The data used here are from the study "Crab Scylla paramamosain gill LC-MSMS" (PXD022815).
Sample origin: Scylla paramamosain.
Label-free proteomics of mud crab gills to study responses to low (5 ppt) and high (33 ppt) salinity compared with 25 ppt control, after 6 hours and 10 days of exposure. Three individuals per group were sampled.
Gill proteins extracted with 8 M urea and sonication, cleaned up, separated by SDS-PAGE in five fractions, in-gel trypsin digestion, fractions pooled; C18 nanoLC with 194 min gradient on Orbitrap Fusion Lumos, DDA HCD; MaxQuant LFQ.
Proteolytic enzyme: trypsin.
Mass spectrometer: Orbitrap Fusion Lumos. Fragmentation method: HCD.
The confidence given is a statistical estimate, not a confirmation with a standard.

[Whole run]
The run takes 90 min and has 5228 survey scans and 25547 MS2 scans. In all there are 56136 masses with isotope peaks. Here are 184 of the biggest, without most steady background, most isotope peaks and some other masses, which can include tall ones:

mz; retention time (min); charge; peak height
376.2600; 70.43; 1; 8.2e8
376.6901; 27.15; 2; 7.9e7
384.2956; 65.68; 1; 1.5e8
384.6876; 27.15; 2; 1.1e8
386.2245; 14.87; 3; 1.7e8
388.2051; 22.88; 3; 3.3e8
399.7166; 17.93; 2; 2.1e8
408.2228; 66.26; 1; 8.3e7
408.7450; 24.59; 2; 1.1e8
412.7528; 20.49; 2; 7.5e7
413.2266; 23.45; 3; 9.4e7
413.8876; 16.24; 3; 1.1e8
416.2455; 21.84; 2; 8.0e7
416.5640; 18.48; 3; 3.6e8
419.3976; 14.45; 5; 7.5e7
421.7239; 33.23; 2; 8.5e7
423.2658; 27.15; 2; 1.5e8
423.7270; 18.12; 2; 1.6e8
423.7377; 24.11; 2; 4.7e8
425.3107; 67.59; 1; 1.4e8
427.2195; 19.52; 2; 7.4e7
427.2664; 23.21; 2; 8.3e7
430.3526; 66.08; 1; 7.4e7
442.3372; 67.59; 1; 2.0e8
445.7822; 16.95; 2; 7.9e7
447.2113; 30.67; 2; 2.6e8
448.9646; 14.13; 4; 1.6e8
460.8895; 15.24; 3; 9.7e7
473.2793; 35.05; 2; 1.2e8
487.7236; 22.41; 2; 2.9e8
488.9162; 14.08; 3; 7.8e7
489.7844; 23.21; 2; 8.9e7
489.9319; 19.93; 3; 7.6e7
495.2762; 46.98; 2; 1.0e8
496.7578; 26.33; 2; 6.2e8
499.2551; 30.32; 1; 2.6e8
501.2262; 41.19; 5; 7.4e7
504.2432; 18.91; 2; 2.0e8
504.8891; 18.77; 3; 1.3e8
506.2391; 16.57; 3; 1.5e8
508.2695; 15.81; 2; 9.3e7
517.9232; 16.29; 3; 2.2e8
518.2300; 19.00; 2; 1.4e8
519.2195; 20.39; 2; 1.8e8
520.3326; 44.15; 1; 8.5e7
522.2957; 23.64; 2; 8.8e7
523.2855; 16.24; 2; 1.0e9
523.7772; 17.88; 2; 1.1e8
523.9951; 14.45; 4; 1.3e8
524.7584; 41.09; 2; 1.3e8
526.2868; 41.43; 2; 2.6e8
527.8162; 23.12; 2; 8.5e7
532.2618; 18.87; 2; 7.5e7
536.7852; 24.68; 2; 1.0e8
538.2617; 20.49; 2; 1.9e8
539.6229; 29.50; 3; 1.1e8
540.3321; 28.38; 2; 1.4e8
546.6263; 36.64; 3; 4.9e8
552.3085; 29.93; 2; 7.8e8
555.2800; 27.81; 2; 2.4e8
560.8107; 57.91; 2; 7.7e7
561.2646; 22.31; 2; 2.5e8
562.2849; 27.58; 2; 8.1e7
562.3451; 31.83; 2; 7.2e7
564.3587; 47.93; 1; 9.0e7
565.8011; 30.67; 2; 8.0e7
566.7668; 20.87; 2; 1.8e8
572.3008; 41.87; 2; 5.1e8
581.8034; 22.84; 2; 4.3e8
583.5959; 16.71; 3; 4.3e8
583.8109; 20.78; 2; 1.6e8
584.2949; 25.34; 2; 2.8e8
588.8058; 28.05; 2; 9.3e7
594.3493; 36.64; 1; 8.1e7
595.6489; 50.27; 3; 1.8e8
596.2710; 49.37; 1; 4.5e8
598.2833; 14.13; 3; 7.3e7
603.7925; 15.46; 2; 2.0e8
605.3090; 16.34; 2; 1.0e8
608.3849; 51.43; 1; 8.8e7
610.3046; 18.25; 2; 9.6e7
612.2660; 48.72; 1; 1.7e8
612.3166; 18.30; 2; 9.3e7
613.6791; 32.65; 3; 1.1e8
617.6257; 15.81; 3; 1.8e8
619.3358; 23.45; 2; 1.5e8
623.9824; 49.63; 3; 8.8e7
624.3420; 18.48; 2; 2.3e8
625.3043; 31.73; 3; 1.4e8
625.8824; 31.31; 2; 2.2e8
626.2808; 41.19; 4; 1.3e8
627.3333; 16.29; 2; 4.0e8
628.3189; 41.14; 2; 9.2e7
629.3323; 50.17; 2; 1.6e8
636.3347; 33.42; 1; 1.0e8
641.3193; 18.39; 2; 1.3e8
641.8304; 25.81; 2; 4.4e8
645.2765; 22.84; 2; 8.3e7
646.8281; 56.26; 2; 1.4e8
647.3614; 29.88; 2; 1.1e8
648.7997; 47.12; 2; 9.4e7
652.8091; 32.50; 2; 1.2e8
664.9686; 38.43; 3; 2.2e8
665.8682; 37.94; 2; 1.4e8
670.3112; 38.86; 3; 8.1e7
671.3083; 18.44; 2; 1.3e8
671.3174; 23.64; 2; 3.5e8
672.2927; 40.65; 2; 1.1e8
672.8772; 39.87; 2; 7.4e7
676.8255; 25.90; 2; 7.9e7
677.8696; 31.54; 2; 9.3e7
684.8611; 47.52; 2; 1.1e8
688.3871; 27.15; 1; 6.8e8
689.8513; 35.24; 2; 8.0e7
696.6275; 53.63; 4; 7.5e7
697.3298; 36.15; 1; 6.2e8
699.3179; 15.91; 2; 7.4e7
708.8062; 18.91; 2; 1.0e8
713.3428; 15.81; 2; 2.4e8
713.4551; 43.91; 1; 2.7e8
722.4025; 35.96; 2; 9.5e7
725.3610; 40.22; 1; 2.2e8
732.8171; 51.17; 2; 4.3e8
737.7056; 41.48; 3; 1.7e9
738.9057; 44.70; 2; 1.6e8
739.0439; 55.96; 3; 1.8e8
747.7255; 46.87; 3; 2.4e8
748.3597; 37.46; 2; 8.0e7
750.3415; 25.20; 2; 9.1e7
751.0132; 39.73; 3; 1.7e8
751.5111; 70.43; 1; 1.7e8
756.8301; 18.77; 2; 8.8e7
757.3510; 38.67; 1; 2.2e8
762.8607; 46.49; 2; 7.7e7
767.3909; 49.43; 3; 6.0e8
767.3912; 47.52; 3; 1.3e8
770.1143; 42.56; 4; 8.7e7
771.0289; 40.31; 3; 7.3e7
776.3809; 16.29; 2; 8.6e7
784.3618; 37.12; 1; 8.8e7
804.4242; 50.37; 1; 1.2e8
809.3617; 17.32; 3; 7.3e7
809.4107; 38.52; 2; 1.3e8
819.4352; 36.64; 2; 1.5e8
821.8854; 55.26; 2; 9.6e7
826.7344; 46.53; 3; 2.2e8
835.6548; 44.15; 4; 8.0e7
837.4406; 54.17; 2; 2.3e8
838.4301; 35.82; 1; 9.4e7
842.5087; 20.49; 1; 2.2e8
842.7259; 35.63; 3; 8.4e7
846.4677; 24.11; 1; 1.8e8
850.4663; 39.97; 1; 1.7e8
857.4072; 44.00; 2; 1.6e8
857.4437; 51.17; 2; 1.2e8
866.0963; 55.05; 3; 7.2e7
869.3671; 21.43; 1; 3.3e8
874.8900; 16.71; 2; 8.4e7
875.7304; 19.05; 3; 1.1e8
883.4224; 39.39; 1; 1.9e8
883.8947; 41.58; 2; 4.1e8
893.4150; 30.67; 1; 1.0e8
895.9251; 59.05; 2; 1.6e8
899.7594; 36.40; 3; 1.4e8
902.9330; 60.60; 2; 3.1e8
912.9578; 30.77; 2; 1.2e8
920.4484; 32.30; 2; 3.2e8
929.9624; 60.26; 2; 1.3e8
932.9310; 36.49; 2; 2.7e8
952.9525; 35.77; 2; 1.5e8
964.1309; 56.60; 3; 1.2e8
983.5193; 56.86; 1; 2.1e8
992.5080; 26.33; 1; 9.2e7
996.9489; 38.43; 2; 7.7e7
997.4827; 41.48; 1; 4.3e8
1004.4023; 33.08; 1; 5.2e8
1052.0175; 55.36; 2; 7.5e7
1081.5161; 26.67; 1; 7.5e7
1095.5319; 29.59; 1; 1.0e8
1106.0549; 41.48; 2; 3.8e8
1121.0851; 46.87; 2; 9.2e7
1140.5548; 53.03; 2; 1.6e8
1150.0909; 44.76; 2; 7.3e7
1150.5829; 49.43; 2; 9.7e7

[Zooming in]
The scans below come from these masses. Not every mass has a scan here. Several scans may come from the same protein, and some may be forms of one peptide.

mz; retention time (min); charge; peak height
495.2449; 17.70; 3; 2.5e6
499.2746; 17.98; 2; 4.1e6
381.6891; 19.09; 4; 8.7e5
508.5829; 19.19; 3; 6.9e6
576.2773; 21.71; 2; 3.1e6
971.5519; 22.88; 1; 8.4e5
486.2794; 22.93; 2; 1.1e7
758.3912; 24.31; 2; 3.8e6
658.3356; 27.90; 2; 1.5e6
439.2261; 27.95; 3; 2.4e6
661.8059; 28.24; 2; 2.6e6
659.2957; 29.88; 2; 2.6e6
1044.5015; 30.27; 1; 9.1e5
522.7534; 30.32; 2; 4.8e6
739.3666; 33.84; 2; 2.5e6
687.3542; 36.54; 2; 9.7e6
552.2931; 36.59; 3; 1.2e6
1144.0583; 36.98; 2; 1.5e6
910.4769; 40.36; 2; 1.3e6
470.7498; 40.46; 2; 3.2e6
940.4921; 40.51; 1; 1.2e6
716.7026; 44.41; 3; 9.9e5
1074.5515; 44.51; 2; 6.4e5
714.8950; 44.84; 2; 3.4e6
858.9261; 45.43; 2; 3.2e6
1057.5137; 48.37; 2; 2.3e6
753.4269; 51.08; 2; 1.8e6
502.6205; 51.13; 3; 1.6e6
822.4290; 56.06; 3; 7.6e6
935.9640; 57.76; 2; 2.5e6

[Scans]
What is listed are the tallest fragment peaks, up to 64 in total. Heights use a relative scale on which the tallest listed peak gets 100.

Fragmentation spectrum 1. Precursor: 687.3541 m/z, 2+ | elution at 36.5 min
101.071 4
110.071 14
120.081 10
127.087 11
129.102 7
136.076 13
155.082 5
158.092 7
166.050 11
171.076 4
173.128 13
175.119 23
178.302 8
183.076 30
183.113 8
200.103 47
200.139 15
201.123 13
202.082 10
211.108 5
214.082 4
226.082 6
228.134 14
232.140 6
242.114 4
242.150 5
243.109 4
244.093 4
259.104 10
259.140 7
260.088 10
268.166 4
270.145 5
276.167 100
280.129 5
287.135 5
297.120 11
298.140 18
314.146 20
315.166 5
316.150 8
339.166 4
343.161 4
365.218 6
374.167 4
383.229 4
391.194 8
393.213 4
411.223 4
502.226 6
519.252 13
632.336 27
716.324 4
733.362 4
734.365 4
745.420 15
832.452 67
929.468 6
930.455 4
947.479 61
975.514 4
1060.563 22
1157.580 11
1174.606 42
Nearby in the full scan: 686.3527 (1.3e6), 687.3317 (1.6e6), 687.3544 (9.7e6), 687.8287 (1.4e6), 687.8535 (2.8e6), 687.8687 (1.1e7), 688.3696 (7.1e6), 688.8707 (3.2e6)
Ranking: {"AQNLDSLLQDTR": 0.99}
From: Laminin subunit alpha (O3P69_010835, A0AAW0TGI6)
Fragment matches:
m/z 101.071: immonium Q
m/z 158.092: y1-NH3
m/z 173.128: int. SL-CO
m/z 175.119: y1
m/z 183.076: b2-NH3
m/z 183.113: int. SL-H2O
m/z 200.103: b2
m/z 200.139: int. NL-CO
m/z 201.123: int. SL
m/z 228.134: int. NL
m/z 242.150: int. LQ
m/z 243.109: int. QN
m/z 244.093: int. QD
m/z 259.140: y2-NH3
m/z 276.167: y2
m/z 297.120: b3-NH3
m/z 298.140: int. LDS-H2O
m/z 314.146: b3
m/z 316.150: int. LDS
m/z 343.161: int. NLD
m/z 374.167: y3-NH3
m/z 391.194: y3
m/z 502.226: y4-NH3
m/z 519.252: y4
m/z 632.336: y5
m/z 745.420: y6
m/z 832.452: y7
m/z 929.468: y8-H2O
m/z 930.455: y8-NH3
m/z 947.479: y8
m/z 1060.563: y9
m/z 1157.580: y10-NH3
m/z 1174.606: y10

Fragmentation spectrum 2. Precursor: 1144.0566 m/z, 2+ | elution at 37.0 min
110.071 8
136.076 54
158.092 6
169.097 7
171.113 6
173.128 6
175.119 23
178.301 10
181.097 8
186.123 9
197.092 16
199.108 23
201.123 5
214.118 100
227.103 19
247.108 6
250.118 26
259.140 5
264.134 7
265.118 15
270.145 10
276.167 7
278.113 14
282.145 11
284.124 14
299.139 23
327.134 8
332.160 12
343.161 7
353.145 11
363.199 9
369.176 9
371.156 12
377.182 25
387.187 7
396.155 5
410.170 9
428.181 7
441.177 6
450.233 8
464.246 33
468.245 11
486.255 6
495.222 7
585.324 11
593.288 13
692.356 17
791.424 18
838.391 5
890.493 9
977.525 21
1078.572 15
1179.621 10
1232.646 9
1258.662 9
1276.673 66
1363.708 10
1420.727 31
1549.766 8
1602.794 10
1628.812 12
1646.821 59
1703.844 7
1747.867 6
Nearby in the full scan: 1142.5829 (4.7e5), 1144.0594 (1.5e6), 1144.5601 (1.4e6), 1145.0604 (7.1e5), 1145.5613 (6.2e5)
Ranking: {"VNYYTPEGSPTTSVVVETSTR": 0.99}
From: Laminin subunit alpha (O3P69_010835, A0AAW0TGI6)
Fragment matches:
m/z 136.076: immonium Y
m/z 158.092: y1-NH3
m/z 171.113: int. TP-CO
m/z 175.119: y1
m/z 181.097: int. TP-H2O
m/z 186.123: a2
m/z 197.092: b2-NH3
m/z 199.108: int. TP
m/z 214.118: b2
m/z 227.103: int. PE
m/z 247.108: int. YT-H2O
m/z 250.118: int. NY-CO
m/z 259.140: y2-NH3
m/z 265.118: int. YT
m/z 276.167: y2
m/z 278.113: int. NY
m/z 284.124: int. PEG
m/z 299.139: int. YY-CO
m/z 327.134: int. YY
m/z 343.161: int. GSPT
m/z 363.199: y3
m/z 371.156: int. PEGS
m/z 377.182: b3
m/z 387.187: int. SPTT
m/z 410.170: int. YYT-H2O
m/z 428.181: int. YYT
m/z 441.177: int. NYY
m/z 464.246: y4
m/z 486.255: int. PTTSV
m/z 585.324: int. PTTSVV
m/z 593.288: y5
m/z 692.356: y6
m/z 791.424: y7
m/z 890.493: y8
m/z 977.525: y9
m/z 1078.572: y10
m/z 1179.621: y11
m/z 1258.662: y12-H2O
m/z 1276.673: y12
m/z 1363.708: y13
m/z 1420.727: y14
m/z 1549.766: y15
m/z 1628.812: y16-H2O
m/z 1646.821: y16
m/z 1747.867: y17

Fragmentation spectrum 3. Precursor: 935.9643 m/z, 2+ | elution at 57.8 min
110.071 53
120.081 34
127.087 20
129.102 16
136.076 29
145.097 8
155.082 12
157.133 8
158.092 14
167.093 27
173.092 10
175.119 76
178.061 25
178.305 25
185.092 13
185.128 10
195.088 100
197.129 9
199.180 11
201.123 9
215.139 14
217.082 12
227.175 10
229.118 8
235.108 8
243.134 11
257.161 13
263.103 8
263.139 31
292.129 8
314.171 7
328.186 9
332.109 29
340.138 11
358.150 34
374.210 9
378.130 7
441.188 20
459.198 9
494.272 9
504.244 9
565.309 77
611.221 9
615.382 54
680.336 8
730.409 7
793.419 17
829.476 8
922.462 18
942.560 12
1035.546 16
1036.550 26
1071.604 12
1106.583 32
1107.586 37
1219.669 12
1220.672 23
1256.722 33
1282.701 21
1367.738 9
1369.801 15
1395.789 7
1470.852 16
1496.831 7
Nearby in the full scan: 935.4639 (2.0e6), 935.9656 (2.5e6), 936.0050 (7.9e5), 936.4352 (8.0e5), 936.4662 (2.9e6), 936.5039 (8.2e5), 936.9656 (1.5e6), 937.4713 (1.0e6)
Ranking: {"ATTDDFLALELDAGYVR at M+1": 0.99}
From: Laminin subunit alpha (O3P69_010835, A0AAW0TGI6)
Fragment matches:
m/z 120.081: immonium F
m/z 136.076: immonium Y
m/z 145.097: a2
m/z 155.082: b2-H2O
m/z 158.092: y1-NH3
m/z 173.092: b2
m/z 175.119: y1
m/z 257.161: y2-NH3
m/z 292.129: int. AGY
m/z 314.171: int. ALE
m/z 332.109: int. TDD
m/z 378.130: int. DDF
m/z 494.272: y4
m/z 565.309: y5
m/z 680.336: y6
m/z 793.419: y7
m/z 922.462: y8
m/z 1035.546: y9
m/z 1036.550: y9 iso1
m/z 1106.583: y10
m/z 1107.586: y10 iso1
m/z 1219.669: y11
m/z 1220.672: y11 iso1

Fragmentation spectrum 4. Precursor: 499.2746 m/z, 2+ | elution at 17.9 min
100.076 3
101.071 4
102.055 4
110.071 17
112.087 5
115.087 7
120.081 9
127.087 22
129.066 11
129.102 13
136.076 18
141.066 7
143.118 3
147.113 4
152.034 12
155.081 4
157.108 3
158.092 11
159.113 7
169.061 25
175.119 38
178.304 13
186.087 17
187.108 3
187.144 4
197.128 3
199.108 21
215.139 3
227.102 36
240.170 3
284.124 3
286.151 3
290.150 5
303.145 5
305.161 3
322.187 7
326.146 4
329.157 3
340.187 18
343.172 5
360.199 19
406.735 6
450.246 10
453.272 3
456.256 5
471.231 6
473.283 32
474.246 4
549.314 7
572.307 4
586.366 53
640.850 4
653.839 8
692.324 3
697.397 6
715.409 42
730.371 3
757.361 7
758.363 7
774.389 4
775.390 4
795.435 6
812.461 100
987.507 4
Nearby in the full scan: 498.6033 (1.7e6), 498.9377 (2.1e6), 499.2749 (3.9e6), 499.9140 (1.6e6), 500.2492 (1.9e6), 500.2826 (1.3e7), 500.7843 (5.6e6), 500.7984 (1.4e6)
Ranking: {"GQPEILGQR": 0.99}
From: Laminin subunit alpha (O3P69_010835, A0AAW0TGI6)
Fragment matches:
m/z 101.071: immonium Q
m/z 102.055: immonium E
m/z 112.087: immonium R-NH3
m/z 157.108: y1-H2O
m/z 158.092: a2
m/z 169.061: b2-NH3
m/z 175.119: y1
m/z 186.087: b2
m/z 199.108: int. PE-CO
m/z 227.102: int. PE
m/z 286.151: y2-NH3
m/z 340.187: int. PEI
m/z 343.172: y3-NH3
m/z 360.199: y3
m/z 406.735: y7++
m/z 453.272: int. PEIL
m/z 456.256: y4-NH3
m/z 473.283: y4
m/z 586.366: y5
m/z 697.397: y6-H2O
m/z 715.409: y6
m/z 795.435: y7-NH3
m/z 812.461: y7

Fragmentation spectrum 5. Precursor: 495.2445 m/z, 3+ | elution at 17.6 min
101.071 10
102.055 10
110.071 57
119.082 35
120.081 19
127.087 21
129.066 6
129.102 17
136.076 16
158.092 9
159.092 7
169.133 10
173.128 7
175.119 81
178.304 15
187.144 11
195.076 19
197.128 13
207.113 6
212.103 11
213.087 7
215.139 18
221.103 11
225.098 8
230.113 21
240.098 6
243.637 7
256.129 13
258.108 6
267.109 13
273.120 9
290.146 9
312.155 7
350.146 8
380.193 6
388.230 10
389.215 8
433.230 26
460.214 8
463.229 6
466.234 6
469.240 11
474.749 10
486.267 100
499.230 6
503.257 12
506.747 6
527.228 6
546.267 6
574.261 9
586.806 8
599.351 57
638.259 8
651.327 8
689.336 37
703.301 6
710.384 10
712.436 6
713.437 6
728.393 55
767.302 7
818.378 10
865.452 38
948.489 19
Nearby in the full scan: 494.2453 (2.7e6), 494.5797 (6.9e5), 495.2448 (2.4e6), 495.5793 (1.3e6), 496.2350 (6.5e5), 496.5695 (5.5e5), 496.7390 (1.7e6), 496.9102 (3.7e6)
Ranking: {"TQEIM[Oxidation]HELPVDR": 0.99}
From: Laminin subunit alpha (O3P69_010835, A0AAW0TGI6)
Fragment matches:
m/z 101.071: immonium Q
m/z 102.055: immonium E
m/z 110.071: immonium H
m/z 158.092: y1-NH3
m/z 169.133: int. PV-CO
m/z 175.119: y1
m/z 197.128: int. PV
m/z 212.103: b2-H2O
m/z 213.087: b2-NH3
m/z 230.113: b2
m/z 240.098: int. QE-H2O
m/z 243.637: y4++
m/z 258.108: int. QE
m/z 267.109: int. HE
m/z 273.120: y2-NH3
m/z 290.146: y2
m/z 312.155: int. PVD
m/z 380.193: int. HEL
m/z 389.215: y3
m/z 433.230: y7++
m/z 469.240: y4-NH3
m/z 474.749: y8-CH4SO++
m/z 486.267: y4
m/z 506.747: y8++
m/z 527.228: int. EIM[Oxidation]H
m/z 599.351: y5
m/z 710.384: y6-H2O
m/z 728.393: y6
m/z 865.452: y7
m/z 948.489: y8-CH4SO

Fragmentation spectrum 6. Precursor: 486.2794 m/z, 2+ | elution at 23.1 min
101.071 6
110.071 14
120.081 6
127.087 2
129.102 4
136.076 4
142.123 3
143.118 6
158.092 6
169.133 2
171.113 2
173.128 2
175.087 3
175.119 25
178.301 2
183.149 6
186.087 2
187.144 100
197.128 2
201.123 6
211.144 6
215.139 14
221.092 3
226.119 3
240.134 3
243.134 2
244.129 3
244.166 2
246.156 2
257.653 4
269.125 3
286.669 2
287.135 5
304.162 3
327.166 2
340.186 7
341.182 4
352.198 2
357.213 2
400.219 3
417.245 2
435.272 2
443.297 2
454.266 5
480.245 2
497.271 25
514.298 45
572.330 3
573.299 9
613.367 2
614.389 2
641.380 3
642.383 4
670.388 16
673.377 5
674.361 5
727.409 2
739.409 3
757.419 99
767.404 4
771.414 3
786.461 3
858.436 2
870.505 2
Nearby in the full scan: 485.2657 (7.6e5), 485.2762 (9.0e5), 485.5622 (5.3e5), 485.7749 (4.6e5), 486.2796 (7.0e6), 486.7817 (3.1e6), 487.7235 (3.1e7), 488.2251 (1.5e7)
Ranking: {"TLSGVPLER": 0.99}
From: Laminin subunit alpha (O3P69_010835, A0AAW0TGI6)
Fragment matches:
m/z 158.092: y1-NH3
m/z 173.128: int. LS-CO
m/z 175.119: y1
m/z 183.149: int. PL-CO
m/z 187.144: a2
m/z 197.128: b2-H2O
m/z 201.123: int. LS
m/z 211.144: int. PL
m/z 215.139: b2
m/z 226.119: int. SGV-H2O
m/z 243.134: int. LE
m/z 244.129: int. SGV
m/z 257.653: y4++
m/z 287.135: y2-NH3
m/z 304.162: y2
m/z 340.186: int. PLE
m/z 341.182: b4-H2O
m/z 357.213: int. LSGV
m/z 400.219: y3-NH3
m/z 417.245: y3
m/z 497.271: y4-NH3
m/z 514.298: y4
m/z 613.367: y5
m/z 670.388: y6
m/z 739.409: y7-H2O
m/z 757.419: y7
m/z 870.505: y8

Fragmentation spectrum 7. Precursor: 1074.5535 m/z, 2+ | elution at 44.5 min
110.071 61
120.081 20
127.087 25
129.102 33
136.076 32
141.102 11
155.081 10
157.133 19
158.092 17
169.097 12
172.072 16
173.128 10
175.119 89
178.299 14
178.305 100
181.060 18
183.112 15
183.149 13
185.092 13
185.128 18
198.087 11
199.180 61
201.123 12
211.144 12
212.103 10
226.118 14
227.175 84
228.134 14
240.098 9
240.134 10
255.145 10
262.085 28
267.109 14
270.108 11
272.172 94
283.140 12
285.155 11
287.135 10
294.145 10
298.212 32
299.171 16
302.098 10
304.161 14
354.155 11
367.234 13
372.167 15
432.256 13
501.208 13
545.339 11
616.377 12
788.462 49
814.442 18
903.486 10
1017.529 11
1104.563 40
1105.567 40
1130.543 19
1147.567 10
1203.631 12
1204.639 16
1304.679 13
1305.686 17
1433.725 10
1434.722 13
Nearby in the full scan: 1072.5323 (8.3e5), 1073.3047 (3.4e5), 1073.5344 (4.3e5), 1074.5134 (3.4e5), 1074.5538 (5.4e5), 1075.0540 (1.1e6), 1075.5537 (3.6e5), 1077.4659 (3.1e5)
Ranking: none found

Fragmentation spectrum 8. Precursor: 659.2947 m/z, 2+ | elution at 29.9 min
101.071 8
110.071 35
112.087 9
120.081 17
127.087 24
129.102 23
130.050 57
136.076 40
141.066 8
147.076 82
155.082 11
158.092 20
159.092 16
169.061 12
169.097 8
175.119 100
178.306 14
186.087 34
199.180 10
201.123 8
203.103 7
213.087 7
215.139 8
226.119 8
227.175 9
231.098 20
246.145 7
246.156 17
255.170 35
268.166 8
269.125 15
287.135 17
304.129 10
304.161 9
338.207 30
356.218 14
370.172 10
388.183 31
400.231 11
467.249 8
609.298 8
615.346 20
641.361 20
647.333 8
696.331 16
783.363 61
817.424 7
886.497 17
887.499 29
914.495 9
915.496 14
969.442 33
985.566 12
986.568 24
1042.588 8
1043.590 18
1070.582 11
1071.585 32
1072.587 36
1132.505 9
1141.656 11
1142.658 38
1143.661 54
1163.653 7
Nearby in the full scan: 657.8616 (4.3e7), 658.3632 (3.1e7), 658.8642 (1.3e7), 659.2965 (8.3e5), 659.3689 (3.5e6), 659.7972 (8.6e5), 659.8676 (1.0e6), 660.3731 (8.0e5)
Ranking: {"ANYWSSSFEAR": 0.99}
From: Laminin subunit alpha (O3P69_010835, A0AAW0TGI6)
Fragment matches:
m/z 112.087: immonium R-NH3
m/z 120.081: immonium F
m/z 136.076: immonium Y
m/z 158.092: a2
m/z 159.092: immonium W
m/z 169.061: b2-NH3
m/z 175.119: y1
m/z 186.087: b2
m/z 246.156: y2
m/z 609.298: y5
m/z 696.331: y6
m/z 783.363: y7
m/z 969.442: y8
m/z 1132.505: y9

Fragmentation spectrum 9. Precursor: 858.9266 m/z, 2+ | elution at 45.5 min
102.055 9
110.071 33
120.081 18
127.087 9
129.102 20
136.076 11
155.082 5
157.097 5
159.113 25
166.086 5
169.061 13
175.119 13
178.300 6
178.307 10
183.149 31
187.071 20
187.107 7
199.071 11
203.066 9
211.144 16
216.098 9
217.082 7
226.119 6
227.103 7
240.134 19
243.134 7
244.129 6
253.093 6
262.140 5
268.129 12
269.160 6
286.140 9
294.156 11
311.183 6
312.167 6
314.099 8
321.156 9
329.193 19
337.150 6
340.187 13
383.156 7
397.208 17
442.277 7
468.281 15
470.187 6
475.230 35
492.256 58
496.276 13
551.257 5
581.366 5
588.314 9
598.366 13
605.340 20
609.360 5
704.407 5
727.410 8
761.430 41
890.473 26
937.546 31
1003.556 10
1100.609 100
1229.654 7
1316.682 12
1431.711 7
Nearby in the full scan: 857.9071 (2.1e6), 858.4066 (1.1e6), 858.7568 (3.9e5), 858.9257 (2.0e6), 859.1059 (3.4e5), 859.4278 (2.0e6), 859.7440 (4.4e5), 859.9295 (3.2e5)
Ranking: {"EGVDSEPIEGVLPGRY": 0.99}
From: Laminin subunit alpha (O3P69_010835, A0AAW0TGI6)
Fragment matches:
m/z 102.055: a1
m/z 127.087: int. PG-CO
m/z 129.102: int. GV-CO
m/z 136.076: immonium Y
m/z 155.082: int. PG
m/z 157.097: int. GV
m/z 169.061: b2-H2O
m/z 183.149: int. PI-CO
m/z 187.071: b2
m/z 199.071: int. SE-H2O
m/z 203.066: int. DS
m/z 211.144: int. PI
m/z 217.082: int. SE
m/z 227.103: int. EP
m/z 243.134: int. IE
m/z 268.129: b3-H2O
m/z 286.140: b3
m/z 311.183: int. PGR
m/z 321.156: y2-NH3
m/z 340.187: int. EPI
m/z 383.156: b4-H2O
m/z 397.208: int. PIEG
m/z 470.187: b5-H2O
m/z 475.230: y4-NH3
m/z 492.256: y4
m/z 496.276: int. PIEGV
m/z 588.314: y5-NH3
m/z 605.340: y5
m/z 609.360: int. PIEGVL
m/z 704.407: y6
m/z 761.430: y7
m/z 890.473: y8
m/z 1003.556: y9
m/z 1100.609: y10
m/z 1229.654: y11
m/z 1316.682: y12
m/z 1431.711: y13

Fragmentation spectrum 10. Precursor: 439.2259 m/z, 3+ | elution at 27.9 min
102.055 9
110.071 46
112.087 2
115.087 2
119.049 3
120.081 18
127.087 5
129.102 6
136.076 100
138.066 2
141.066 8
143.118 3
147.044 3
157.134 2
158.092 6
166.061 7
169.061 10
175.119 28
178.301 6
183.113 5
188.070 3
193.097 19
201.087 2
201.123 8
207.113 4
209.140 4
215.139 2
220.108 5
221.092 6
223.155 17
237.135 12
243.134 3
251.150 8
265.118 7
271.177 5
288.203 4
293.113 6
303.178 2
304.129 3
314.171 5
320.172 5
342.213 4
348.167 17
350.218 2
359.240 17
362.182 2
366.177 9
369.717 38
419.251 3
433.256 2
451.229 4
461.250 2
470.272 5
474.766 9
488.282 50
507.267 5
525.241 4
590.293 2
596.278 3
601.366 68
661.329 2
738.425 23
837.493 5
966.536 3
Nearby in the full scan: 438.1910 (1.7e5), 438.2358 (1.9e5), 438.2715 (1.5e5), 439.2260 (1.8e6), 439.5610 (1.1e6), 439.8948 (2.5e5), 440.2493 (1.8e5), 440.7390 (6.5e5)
Ranking: {"EGYEVHIEALR": 0.99}
From: Laminin subunit alpha (O3P69_010835, A0AAW0TGI6)
Fragment matches:
m/z 102.055: a1
m/z 110.071: immonium H
m/z 112.087: immonium R-NH3
m/z 136.076: immonium Y
m/z 158.092: y1-NH3
m/z 169.061: b2-H2O
m/z 175.119: y1
m/z 193.097: int. GY-CO
m/z 201.087: int. EA
m/z 209.140: int. VH-CO
m/z 215.139: int. IE-CO
m/z 221.092: int. GY
m/z 223.155: int. HI-CO
m/z 237.135: int. VH
m/z 243.134: int. IE
m/z 251.150: int. HI
m/z 265.118: int. YE-CO
m/z 271.177: y2-NH3
m/z 288.203: y2
m/z 293.113: int. YE
m/z 314.171: int. IEA
m/z 342.213: y3-NH3
m/z 348.167: int. EVH-H2O
m/z 350.218: int. VHI
m/z 359.240: y3
m/z 366.177: int. EVH
m/z 369.717: y6++
m/z 419.251: y7++
m/z 451.229: int. HIEA
m/z 470.272: y4-H2O
m/z 474.766: y8-H2O++
m/z 488.282: y4
m/z 601.366: y5
m/z 738.425: y6
m/z 837.493: y7
m/z 966.536: y8

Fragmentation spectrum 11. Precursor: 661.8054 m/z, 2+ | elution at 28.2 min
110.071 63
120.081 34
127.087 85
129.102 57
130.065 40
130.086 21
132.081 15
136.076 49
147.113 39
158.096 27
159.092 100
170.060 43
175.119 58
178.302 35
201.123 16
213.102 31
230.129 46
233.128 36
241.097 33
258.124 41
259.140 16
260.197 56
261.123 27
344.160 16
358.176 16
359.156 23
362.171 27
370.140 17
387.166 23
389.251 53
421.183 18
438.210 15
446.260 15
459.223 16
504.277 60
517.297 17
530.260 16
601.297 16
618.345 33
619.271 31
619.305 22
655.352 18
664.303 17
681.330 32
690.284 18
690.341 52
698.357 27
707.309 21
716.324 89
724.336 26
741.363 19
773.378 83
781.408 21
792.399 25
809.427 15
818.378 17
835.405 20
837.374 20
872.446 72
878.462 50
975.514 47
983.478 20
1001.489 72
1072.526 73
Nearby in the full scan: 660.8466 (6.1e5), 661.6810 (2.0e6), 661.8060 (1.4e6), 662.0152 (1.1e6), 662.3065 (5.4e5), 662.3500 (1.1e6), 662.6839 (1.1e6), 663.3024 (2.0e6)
Ranking: {"WAEVM[Oxidation]ADDITR": 0.99}
From: Laminin subunit alpha (O3P69_010835, A0AAW0TGI6)
Fragment matches:
m/z 159.092: immonium W
m/z 175.119: y1
m/z 230.129: a2
m/z 258.124: b2
m/z 259.140: y2-NH3
m/z 387.166: b3
m/z 389.251: y3
m/z 504.277: y4
m/z 601.297: y5-H2O
m/z 619.305: y5
m/z 690.341: y6
m/z 773.378: y7-CH4SO
m/z 837.374: y7
m/z 872.446: y8-CH4SO
m/z 1001.489: y9-CH4SO
m/z 1072.526: y10-CH4SO

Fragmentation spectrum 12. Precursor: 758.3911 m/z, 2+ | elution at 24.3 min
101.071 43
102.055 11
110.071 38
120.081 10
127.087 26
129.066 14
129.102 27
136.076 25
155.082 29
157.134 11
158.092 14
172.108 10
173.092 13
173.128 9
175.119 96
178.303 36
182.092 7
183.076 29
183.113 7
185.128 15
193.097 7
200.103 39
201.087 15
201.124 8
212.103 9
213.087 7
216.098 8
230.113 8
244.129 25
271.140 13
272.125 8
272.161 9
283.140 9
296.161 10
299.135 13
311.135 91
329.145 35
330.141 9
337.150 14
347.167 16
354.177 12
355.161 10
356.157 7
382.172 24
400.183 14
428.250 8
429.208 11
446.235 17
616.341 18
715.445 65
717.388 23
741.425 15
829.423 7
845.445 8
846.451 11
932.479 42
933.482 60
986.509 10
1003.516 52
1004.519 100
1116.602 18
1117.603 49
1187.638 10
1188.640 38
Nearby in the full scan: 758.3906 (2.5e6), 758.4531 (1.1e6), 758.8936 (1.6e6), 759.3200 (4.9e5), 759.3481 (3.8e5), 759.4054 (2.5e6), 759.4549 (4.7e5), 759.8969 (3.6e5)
Ranking: {"EAQALASQTGIVGDR": 0.99}
From: Laminin subunit alpha (O3P69_010835, A0AAW0TGI6)
Fragment matches:
m/z 101.071: immonium Q
m/z 102.055: a1
m/z 158.092: y1-NH3
m/z 173.092: a2
m/z 175.119: y1
m/z 183.076: b2-H2O
m/z 201.087: b2
m/z 271.140: int. AQA
m/z 272.125: int. VGD
m/z 272.161: int. LAS
m/z 311.135: b3-H2O
m/z 329.145: b3
m/z 330.141: y3-NH3
m/z 347.167: y3
m/z 382.172: b4-H2O
m/z 400.183: b4
m/z 429.208: y4-NH3
m/z 446.235: y4
m/z 616.341: y6
m/z 717.388: y7
m/z 845.445: y8
m/z 932.479: y9
m/z 1003.516: y10
m/z 1116.602: y11
m/z 1187.638: y12

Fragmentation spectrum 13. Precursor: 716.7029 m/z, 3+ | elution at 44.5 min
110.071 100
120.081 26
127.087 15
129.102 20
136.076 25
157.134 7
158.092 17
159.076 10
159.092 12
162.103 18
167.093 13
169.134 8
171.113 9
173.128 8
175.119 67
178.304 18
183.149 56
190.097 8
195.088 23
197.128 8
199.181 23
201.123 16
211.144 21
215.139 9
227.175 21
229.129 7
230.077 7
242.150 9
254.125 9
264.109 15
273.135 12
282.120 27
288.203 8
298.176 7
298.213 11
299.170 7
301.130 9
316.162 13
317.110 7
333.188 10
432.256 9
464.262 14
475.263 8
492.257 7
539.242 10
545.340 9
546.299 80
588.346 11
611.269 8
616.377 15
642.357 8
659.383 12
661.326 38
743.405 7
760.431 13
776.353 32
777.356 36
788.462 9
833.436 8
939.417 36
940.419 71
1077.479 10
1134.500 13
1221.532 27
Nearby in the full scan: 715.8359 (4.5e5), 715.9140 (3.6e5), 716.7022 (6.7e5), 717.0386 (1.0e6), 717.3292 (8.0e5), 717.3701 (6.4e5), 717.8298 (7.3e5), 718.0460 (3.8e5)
Ranking: {"LLALNM[Oxidation]ETVSNDATALK[Carbamyl]ER": 0.35}
From: Laminin subunit alpha (O3P69_010835, A0AAW0TGI6), if the peptide is right
Fragment matches:
m/z 158.092: y1-NH3
m/z 175.119: y1
m/z 199.181: a2
m/z 227.175: b2
m/z 229.129: y3-H2O++
m/z 298.213: b3
m/z 475.263: y3
m/z 588.346: y4
m/z 642.357: y5-NH3
m/z 659.383: y5
m/z 743.405: y6-NH3
m/z 760.431: y6

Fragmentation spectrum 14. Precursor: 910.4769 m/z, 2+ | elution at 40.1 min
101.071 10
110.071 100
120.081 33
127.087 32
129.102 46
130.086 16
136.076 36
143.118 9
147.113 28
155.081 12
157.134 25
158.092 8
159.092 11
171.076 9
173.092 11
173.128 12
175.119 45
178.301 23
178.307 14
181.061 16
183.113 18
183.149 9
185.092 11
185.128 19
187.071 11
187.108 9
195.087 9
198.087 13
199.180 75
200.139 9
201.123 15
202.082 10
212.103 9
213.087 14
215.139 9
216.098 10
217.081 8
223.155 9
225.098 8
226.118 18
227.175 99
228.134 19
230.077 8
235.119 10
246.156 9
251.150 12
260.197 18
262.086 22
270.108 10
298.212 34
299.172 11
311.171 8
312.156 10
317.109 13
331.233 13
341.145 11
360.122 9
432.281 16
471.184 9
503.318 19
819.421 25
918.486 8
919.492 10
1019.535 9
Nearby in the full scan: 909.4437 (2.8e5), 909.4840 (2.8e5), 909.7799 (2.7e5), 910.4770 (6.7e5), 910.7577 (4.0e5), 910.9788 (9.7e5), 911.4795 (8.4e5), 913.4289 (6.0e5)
Ranking: {"LLALNM[Oxidation]ETVSNDATALK": 0.99}
From: Laminin subunit alpha (O3P69_010835, A0AAW0TGI6)
Fragment matches:
m/z 129.102: y1-H2O
m/z 130.086: y1-NH3
m/z 147.113: y1
m/z 199.180: a2
m/z 227.175: b2
m/z 260.197: y2
m/z 298.212: b3
m/z 299.172: int. ALN
m/z 317.109: int. SND
m/z 331.233: y3
m/z 432.281: y4
m/z 503.318: y5
m/z 819.421: y8
m/z 918.486: y9
m/z 919.492: y9 iso1
m/z 1019.535: y10

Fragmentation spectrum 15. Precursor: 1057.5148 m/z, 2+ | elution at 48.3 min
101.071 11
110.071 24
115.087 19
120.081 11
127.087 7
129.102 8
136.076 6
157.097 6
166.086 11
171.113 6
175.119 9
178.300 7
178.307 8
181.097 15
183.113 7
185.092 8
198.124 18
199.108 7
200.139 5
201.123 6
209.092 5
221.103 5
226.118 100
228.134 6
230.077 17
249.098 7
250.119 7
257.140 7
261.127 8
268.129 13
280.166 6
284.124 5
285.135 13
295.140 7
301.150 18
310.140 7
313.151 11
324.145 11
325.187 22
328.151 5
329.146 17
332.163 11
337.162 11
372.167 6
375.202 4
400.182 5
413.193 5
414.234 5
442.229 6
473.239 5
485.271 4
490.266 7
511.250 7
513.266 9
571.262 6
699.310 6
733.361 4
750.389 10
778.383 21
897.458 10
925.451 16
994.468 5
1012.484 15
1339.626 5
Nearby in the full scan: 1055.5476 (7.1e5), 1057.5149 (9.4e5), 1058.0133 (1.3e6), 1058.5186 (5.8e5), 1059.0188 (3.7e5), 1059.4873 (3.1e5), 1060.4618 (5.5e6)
Ranking: {"GGDVIAQHFSPTEPTSPQVF": 0.99}
From: Laminin subunit alpha (O3P69_010835, A0AAW0TGI6)
Fragment matches:
m/z 101.071: immonium Q
m/z 110.071: immonium H
m/z 120.081: immonium F
m/z 166.086: y1
m/z 230.077: b3
m/z 295.140: int. SPQ-H2O
m/z 301.150: a4
m/z 310.140: int. PTE-H2O
m/z 313.151: int. SPQ
m/z 325.187: int. PQV
m/z 328.151: int. PTE
m/z 329.146: b4
m/z 337.162: int. AQH
m/z 372.167: int. HFS
m/z 375.202: y3-H2O
m/z 413.193: int. QHF
m/z 414.234: a5
m/z 442.229: b5
m/z 473.239: y4-NH3
m/z 485.271: a6
m/z 490.266: y4
m/z 511.250: int. PTSPQ
m/z 513.266: b6
m/z 750.389: a8
m/z 778.383: b8
m/z 897.458: a9
m/z 925.451: b9
m/z 994.468: b10-H2O
m/z 1012.484: b10
m/z 1339.626: b13

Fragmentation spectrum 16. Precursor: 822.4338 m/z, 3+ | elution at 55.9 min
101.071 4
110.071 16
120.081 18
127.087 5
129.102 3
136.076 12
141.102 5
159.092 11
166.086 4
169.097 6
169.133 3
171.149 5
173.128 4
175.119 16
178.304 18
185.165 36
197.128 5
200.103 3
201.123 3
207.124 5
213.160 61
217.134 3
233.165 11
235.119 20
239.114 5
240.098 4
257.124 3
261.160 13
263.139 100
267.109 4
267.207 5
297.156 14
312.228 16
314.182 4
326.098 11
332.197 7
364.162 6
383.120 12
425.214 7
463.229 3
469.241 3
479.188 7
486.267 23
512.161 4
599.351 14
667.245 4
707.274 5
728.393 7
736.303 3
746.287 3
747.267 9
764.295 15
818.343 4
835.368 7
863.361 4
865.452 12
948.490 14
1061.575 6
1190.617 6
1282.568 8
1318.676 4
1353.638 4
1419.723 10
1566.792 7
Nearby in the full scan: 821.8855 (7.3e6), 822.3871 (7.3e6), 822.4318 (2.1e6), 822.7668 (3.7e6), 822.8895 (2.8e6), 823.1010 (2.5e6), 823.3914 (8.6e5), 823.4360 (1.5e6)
Relative to scan 5, the neutral mass is about 981.57 Da heavier. Recurring here: that scan's y1, y4, y5, y6 and y7.
Ranking: {"VLVVPAQQFTQEIM[Oxidation]HELPVDR": 0.85}
From: Laminin subunit alpha (O3P69_010835, A0AAW0TGI6)
Fragment matches:
m/z 101.071: immonium Q
m/z 110.071: immonium H
m/z 120.081: immonium F
m/z 175.119: y1
m/z 185.165: a2
m/z 213.160: b2
m/z 297.156: int. PAQ
m/z 312.228: b3
m/z 425.214: int. PAQQ
m/z 469.241: y4-NH3
m/z 486.267: y4
m/z 599.351: y5
m/z 728.393: y6
m/z 865.452: y7
m/z 948.490: y8-CH4SO
m/z 1061.575: y9-CH4SO
m/z 1190.617: y10-CH4SO
m/z 1318.676: y11-CH4SO
m/z 1419.723: y12-CH4SO
m/z 1566.792: y13-CH4SO

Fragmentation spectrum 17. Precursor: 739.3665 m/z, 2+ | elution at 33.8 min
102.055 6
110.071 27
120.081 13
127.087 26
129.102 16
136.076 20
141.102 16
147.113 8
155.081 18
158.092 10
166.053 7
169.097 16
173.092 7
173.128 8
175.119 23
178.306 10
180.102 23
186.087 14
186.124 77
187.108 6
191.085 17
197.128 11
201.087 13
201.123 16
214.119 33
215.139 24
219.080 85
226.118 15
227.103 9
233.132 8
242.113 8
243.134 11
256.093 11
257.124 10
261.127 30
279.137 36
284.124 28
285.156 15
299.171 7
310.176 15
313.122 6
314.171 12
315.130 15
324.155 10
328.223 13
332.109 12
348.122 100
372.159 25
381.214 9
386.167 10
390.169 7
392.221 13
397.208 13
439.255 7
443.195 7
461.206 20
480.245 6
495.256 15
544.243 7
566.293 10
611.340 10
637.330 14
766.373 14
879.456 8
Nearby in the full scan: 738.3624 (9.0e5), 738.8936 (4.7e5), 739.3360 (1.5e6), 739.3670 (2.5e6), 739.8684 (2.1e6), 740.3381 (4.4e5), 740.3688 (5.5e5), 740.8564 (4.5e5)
Ranking: {"NVAENALEAANAYK": 0.99}
From: Laminin subunit alpha (O3P69_010835, A0AAW0TGI6)
Fragment matches:
m/z 102.055: immonium E
m/z 129.102: y1-H2O
m/z 136.076: immonium Y
m/z 147.113: y1
m/z 186.124: a2
m/z 214.119: b2
m/z 257.124: int. AAN
m/z 285.156: b3
m/z 299.171: int. NAL
m/z 310.176: y2
m/z 314.171: int. ALE
m/z 315.130: int. AEN
m/z 381.214: y3
m/z 386.167: int. AENA
m/z 495.256: y4
m/z 566.293: y5
m/z 637.330: y6
m/z 766.373: y7
m/z 879.456: y8

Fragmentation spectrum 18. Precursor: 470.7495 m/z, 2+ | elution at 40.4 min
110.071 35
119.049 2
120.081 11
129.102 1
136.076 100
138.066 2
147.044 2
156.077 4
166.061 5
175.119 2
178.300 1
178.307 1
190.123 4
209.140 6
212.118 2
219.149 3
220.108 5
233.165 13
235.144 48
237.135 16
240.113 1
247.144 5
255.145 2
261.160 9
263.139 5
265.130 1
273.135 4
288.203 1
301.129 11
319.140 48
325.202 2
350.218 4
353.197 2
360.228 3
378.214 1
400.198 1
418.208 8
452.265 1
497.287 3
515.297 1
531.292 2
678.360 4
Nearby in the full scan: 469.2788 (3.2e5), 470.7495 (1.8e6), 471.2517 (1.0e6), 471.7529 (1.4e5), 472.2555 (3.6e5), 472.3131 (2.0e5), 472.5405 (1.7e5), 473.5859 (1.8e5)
Ranking: {"YVFIVHY": 0.95}
From: Laminin subunit alpha (O3P69_010835, A0AAW0TGI6)
Fragment matches:
m/z 110.071: immonium H
m/z 120.081: immonium F
m/z 136.076: immonium Y
m/z 209.140: int. VH-CO
m/z 219.149: int. VF-CO
m/z 233.165: int. FI-CO
m/z 235.144: a2
m/z 237.135: int. VH
m/z 247.144: int. VF
m/z 261.160: int. FI
m/z 263.139: b2
m/z 301.129: y2-H2O
m/z 319.140: y2
m/z 350.218: int. IVH
m/z 360.228: int. VFI
m/z 400.198: y3-H2O
m/z 418.208: y3
m/z 497.287: int. FIVH
m/z 531.292: y4
m/z 678.360: y5

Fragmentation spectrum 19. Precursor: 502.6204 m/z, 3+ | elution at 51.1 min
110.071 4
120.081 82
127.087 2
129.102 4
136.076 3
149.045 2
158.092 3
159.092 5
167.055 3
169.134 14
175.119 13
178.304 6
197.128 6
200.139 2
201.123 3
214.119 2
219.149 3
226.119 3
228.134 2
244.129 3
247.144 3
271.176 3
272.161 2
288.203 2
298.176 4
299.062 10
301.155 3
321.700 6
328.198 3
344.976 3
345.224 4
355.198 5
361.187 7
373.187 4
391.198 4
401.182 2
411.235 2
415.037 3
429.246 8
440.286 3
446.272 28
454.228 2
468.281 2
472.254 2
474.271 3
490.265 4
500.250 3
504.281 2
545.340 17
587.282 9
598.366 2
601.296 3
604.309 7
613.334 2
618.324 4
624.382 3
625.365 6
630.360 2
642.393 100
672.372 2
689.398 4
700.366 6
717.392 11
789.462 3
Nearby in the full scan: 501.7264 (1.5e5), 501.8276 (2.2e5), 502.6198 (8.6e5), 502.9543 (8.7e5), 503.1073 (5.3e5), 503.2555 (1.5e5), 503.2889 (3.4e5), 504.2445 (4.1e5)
Ranking: {"DKFVNLFPVTGLR": 0.99}
From: Laminin subunit alpha (O3P69_010835, A0AAW0TGI6)
Fragment matches:
m/z 120.081: immonium F
m/z 158.092: y1-NH3
m/z 169.134: int. PV-CO
m/z 175.119: y1
m/z 197.128: int. PV
m/z 200.139: int. NL-CO
m/z 201.123: int. VT
m/z 214.119: int. VN
m/z 219.149: int. FV-CO
m/z 226.119: b2-H2O
m/z 228.134: int. NL
m/z 244.129: b2
m/z 247.144: int. FV
m/z 271.176: y2-NH3
m/z 272.161: int. TGL
m/z 288.203: y2
m/z 298.176: int. PVT
m/z 321.700: y6++
m/z 328.198: y3-NH3
m/z 345.224: y3
m/z 355.198: int. PVTG
m/z 361.187: int. FVN
m/z 373.187: b3-H2O
m/z 391.198: b3
m/z 429.246: y4-NH3
m/z 446.272: y4
m/z 468.281: int. PVTGL
m/z 472.254: b4-H2O
m/z 474.271: int. FVNL
m/z 490.265: b4
m/z 545.340: y5
m/z 587.282: b5-NH3
m/z 604.309: b5
m/z 624.382: y6-H2O
m/z 625.365: y6-NH3
m/z 642.393: y6
m/z 689.398: a6
m/z 700.366: b6-NH3
m/z 717.392: b6
m/z 789.462: y7

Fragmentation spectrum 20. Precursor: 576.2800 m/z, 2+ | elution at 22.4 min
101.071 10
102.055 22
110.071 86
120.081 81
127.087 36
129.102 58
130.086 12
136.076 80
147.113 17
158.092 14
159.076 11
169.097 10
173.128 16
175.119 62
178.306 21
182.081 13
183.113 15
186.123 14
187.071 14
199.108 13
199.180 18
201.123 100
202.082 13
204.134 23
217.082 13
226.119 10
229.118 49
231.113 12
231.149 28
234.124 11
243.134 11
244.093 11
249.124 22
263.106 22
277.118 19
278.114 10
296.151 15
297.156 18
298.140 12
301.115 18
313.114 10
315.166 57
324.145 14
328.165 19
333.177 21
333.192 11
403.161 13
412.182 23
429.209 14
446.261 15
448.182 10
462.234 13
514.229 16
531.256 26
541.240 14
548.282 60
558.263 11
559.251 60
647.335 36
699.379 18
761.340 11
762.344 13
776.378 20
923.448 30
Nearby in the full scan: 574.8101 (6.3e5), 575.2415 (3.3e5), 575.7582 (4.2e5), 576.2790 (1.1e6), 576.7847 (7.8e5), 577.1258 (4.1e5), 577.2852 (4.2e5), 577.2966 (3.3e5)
Ranking: {"VEFESNLEGK": 0.99}
From: Laminin subunit alpha (O3P69_010835, A0AAW0TGI6)
Fragment matches:
m/z 102.055: immonium E
m/z 120.081: immonium F
m/z 129.102: y1-H2O
m/z 130.086: y1-NH3
m/z 147.113: y1
m/z 186.123: y2-H2O
m/z 201.123: a2
m/z 204.134: y2
m/z 229.118: b2
m/z 315.166: y3-H2O
m/z 333.177: y3
m/z 446.261: y4
m/z 647.335: y6
m/z 776.378: y7
m/z 923.448: y8

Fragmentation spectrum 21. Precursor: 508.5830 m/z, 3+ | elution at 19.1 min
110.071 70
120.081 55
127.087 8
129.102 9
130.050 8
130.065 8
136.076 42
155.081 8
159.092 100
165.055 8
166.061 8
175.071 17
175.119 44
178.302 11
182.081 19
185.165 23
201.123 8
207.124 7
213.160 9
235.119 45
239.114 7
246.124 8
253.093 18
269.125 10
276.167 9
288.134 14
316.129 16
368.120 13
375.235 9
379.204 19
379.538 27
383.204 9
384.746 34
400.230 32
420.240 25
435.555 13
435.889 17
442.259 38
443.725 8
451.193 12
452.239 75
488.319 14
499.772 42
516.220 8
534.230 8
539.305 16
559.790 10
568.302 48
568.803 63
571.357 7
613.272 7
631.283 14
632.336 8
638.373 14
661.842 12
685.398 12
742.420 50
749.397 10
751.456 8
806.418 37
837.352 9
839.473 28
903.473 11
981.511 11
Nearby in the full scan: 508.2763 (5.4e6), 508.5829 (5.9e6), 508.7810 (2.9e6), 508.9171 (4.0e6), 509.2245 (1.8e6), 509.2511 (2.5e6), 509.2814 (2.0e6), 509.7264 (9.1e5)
Ranking: {"DSWHDDLVRPQR": 0.99}
From: Laminin subunit alpha (O3P69_010835, A0AAW0TGI6)
Fragment matches:
m/z 110.071: immonium H
m/z 159.092: immonium W
m/z 175.071: a2
m/z 175.119: y1
m/z 368.120: int. HDD
m/z 379.204: y9+++
m/z 383.204: y3-NH3
m/z 384.746: y6++
m/z 400.230: y3
m/z 442.259: y7++
m/z 499.772: y8++
m/z 539.305: y4-NH3
m/z 559.790: y9-NH3++
m/z 568.302: y9++
m/z 568.803: y9++ iso1
m/z 638.373: y5-NH3
m/z 751.456: y6-NH3
m/z 981.511: y8-NH3

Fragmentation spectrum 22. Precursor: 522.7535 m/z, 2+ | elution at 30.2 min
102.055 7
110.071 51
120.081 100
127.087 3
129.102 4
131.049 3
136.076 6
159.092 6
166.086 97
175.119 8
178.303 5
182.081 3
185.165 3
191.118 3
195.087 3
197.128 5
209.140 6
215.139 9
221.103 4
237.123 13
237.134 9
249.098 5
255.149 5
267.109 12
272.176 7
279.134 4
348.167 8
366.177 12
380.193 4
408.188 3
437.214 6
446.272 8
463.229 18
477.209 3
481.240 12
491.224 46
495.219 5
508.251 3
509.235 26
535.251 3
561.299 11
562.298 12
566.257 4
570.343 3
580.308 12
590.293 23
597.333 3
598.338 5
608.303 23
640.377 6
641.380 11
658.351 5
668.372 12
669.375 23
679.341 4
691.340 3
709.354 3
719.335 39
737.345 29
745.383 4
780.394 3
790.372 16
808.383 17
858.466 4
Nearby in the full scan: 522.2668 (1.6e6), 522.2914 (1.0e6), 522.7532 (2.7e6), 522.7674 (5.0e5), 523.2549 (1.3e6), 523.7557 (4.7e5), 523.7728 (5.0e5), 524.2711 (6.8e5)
Ranking: {"ELEHVEAAF": 0.99}
From: Laminin subunit alpha (O3P69_010835, A0AAW0TGI6)
Fragment matches:
m/z 102.055: a1
m/z 110.071: immonium H
m/z 120.081: immonium F
m/z 166.086: y1
m/z 209.140: int. HV-CO
m/z 215.139: a2
m/z 237.123: y2
m/z 237.134: int. HV
m/z 249.098: int. EH-H2O
m/z 267.109: int. EH
m/z 348.167: int. EHV-H2O
m/z 366.177: int. EHV
m/z 380.193: int. LEH
m/z 437.214: int. HVEA
m/z 481.240: a4
m/z 491.224: b4-H2O
m/z 495.219: int. EHVE
m/z 509.235: b4
m/z 580.308: a5
m/z 590.293: b5-H2O
m/z 608.303: b5
m/z 709.354: a6
m/z 719.335: b6-H2O
m/z 737.345: b6
m/z 780.394: a7
m/z 790.372: b7-H2O
m/z 808.383: b7

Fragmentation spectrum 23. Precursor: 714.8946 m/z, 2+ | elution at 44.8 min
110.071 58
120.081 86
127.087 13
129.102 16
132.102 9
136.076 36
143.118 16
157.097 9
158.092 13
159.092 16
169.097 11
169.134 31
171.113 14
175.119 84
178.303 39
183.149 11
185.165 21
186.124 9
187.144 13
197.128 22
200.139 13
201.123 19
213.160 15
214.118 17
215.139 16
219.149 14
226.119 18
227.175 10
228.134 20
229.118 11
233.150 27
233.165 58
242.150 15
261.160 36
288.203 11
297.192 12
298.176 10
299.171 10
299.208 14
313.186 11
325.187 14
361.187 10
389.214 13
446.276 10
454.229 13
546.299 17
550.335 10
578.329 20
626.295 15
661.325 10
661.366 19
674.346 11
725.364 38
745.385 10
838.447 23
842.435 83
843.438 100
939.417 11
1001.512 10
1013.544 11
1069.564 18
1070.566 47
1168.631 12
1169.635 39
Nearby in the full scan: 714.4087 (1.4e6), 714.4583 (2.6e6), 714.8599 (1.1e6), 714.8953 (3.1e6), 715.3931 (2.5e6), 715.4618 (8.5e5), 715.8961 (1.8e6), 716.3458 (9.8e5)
Ranking: {"IFVGGIPAGVEVDR": 0.99}
From: Laminin subunit alpha (O3P69_010835, A0AAW0TGI6)
Fragment matches:
m/z 120.081: immonium F
m/z 158.092: y1-NH3
m/z 175.119: y1
m/z 214.118: int. VGG
m/z 226.119: int. PAG
m/z 228.134: int. GGI
m/z 233.165: a2
m/z 261.160: b2
m/z 325.187: int. GGIP
m/z 361.187: int. FVGG
m/z 389.214: y3
m/z 454.229: int. PAGVE
m/z 674.346: y6
m/z 745.385: y7
m/z 842.435: y8
m/z 1069.564: y11
m/z 1168.631: y12

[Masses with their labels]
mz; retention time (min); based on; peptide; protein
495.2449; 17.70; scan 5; TQEIM[Oxidation]HELPVDR; Laminin subunit alpha (A0AAW0TGI6)
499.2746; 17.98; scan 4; GQPEILGQR; Laminin subunit alpha (A0AAW0TGI6)
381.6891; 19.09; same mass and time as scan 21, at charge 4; DSWHDDLVRPQR; Laminin subunit alpha (A0AAW0TGI6)
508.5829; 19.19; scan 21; DSWHDDLVRPQR; Laminin subunit alpha (A0AAW0TGI6)
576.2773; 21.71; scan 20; VEFESNLEGK; Laminin subunit alpha (A0AAW0TGI6)
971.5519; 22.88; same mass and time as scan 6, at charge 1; TLSGVPLER; Laminin subunit alpha (A0AAW0TGI6)
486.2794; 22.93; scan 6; TLSGVPLER; Laminin subunit alpha (A0AAW0TGI6)
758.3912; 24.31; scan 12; EAQALASQTGIVGDR; Laminin subunit alpha (A0AAW0TGI6)
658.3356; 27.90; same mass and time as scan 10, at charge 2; EGYEVHIEALR; Laminin subunit alpha (A0AAW0TGI6)
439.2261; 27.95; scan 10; EGYEVHIEALR; Laminin subunit alpha (A0AAW0TGI6)
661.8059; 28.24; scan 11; WAEVM[Oxidation]ADDITR; Laminin subunit alpha (A0AAW0TGI6)
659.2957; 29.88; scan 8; ANYWSSSFEAR; Laminin subunit alpha (A0AAW0TGI6)
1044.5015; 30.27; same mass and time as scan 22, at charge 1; ELEHVEAAF; Laminin subunit alpha (A0AAW0TGI6)
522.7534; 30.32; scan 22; ELEHVEAAF; Laminin subunit alpha (A0AAW0TGI6)
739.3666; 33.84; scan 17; NVAENALEAANAYK; Laminin subunit alpha (A0AAW0TGI6)
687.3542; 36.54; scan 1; AQNLDSLLQDTR; Laminin subunit alpha (A0AAW0TGI6)
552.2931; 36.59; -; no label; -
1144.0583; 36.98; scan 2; VNYYTPEGSPTTSVVVETSTR; Laminin subunit alpha (A0AAW0TGI6)
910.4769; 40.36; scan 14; LLALNM[Oxidation]ETVSNDATALK; Laminin subunit alpha (A0AAW0TGI6)
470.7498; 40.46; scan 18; YVFIVHY; Laminin subunit alpha (A0AAW0TGI6)
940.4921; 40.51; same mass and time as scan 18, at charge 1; YVFIVHY; Laminin subunit alpha (A0AAW0TGI6)
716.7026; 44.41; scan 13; LLALNM[Oxidation]ETVSNDATALK[Carbamyl]ER (only a guess); Laminin subunit alpha (A0AAW0TGI6), if the peptide is right
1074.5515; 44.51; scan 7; no label; -
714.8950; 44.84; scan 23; IFVGGIPAGVEVDR; Laminin subunit alpha (A0AAW0TGI6)
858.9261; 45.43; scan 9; EGVDSEPIEGVLPGRY; Laminin subunit alpha (A0AAW0TGI6)
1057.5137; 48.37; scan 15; GGDVIAQHFSPTEPTSPQVF; Laminin subunit alpha (A0AAW0TGI6)
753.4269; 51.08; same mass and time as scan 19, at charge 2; DKFVNLFPVTGLR; Laminin subunit alpha (A0AAW0TGI6)
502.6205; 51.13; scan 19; DKFVNLFPVTGLR; Laminin subunit alpha (A0AAW0TGI6)
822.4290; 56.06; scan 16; VLVVPAQQFTQEIM[Oxidation]HELPVDR; Laminin subunit alpha (A0AAW0TGI6)
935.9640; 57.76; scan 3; ATTDDFLALELDAGYVR at M+1; Laminin subunit alpha (A0AAW0TGI6)

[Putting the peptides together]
- Scans 1, 2, 3, 4, 5, 6, 8, 9, 10, 11, 12, 14, 15, 16, 17, 18, 19, 20, 21, 22 and 23: 21 peptides of Laminin subunit alpha (O3P69_010835, A0AAW0TGI6). These scans cover residues 1069-1089, 1152-1163, 1186-1195, 1232-1238, 1323-1343, 1590-1600, 1693-1712, 1725-1733, 1750-1760, 1916-1924, 2198-2212, 2219-2238, 2451-2476, 2567-2583, 2745-2761, 2804-2819, 2831-2844 and 2887-2899 of its 3695 residues. Scan 13 may belong here too.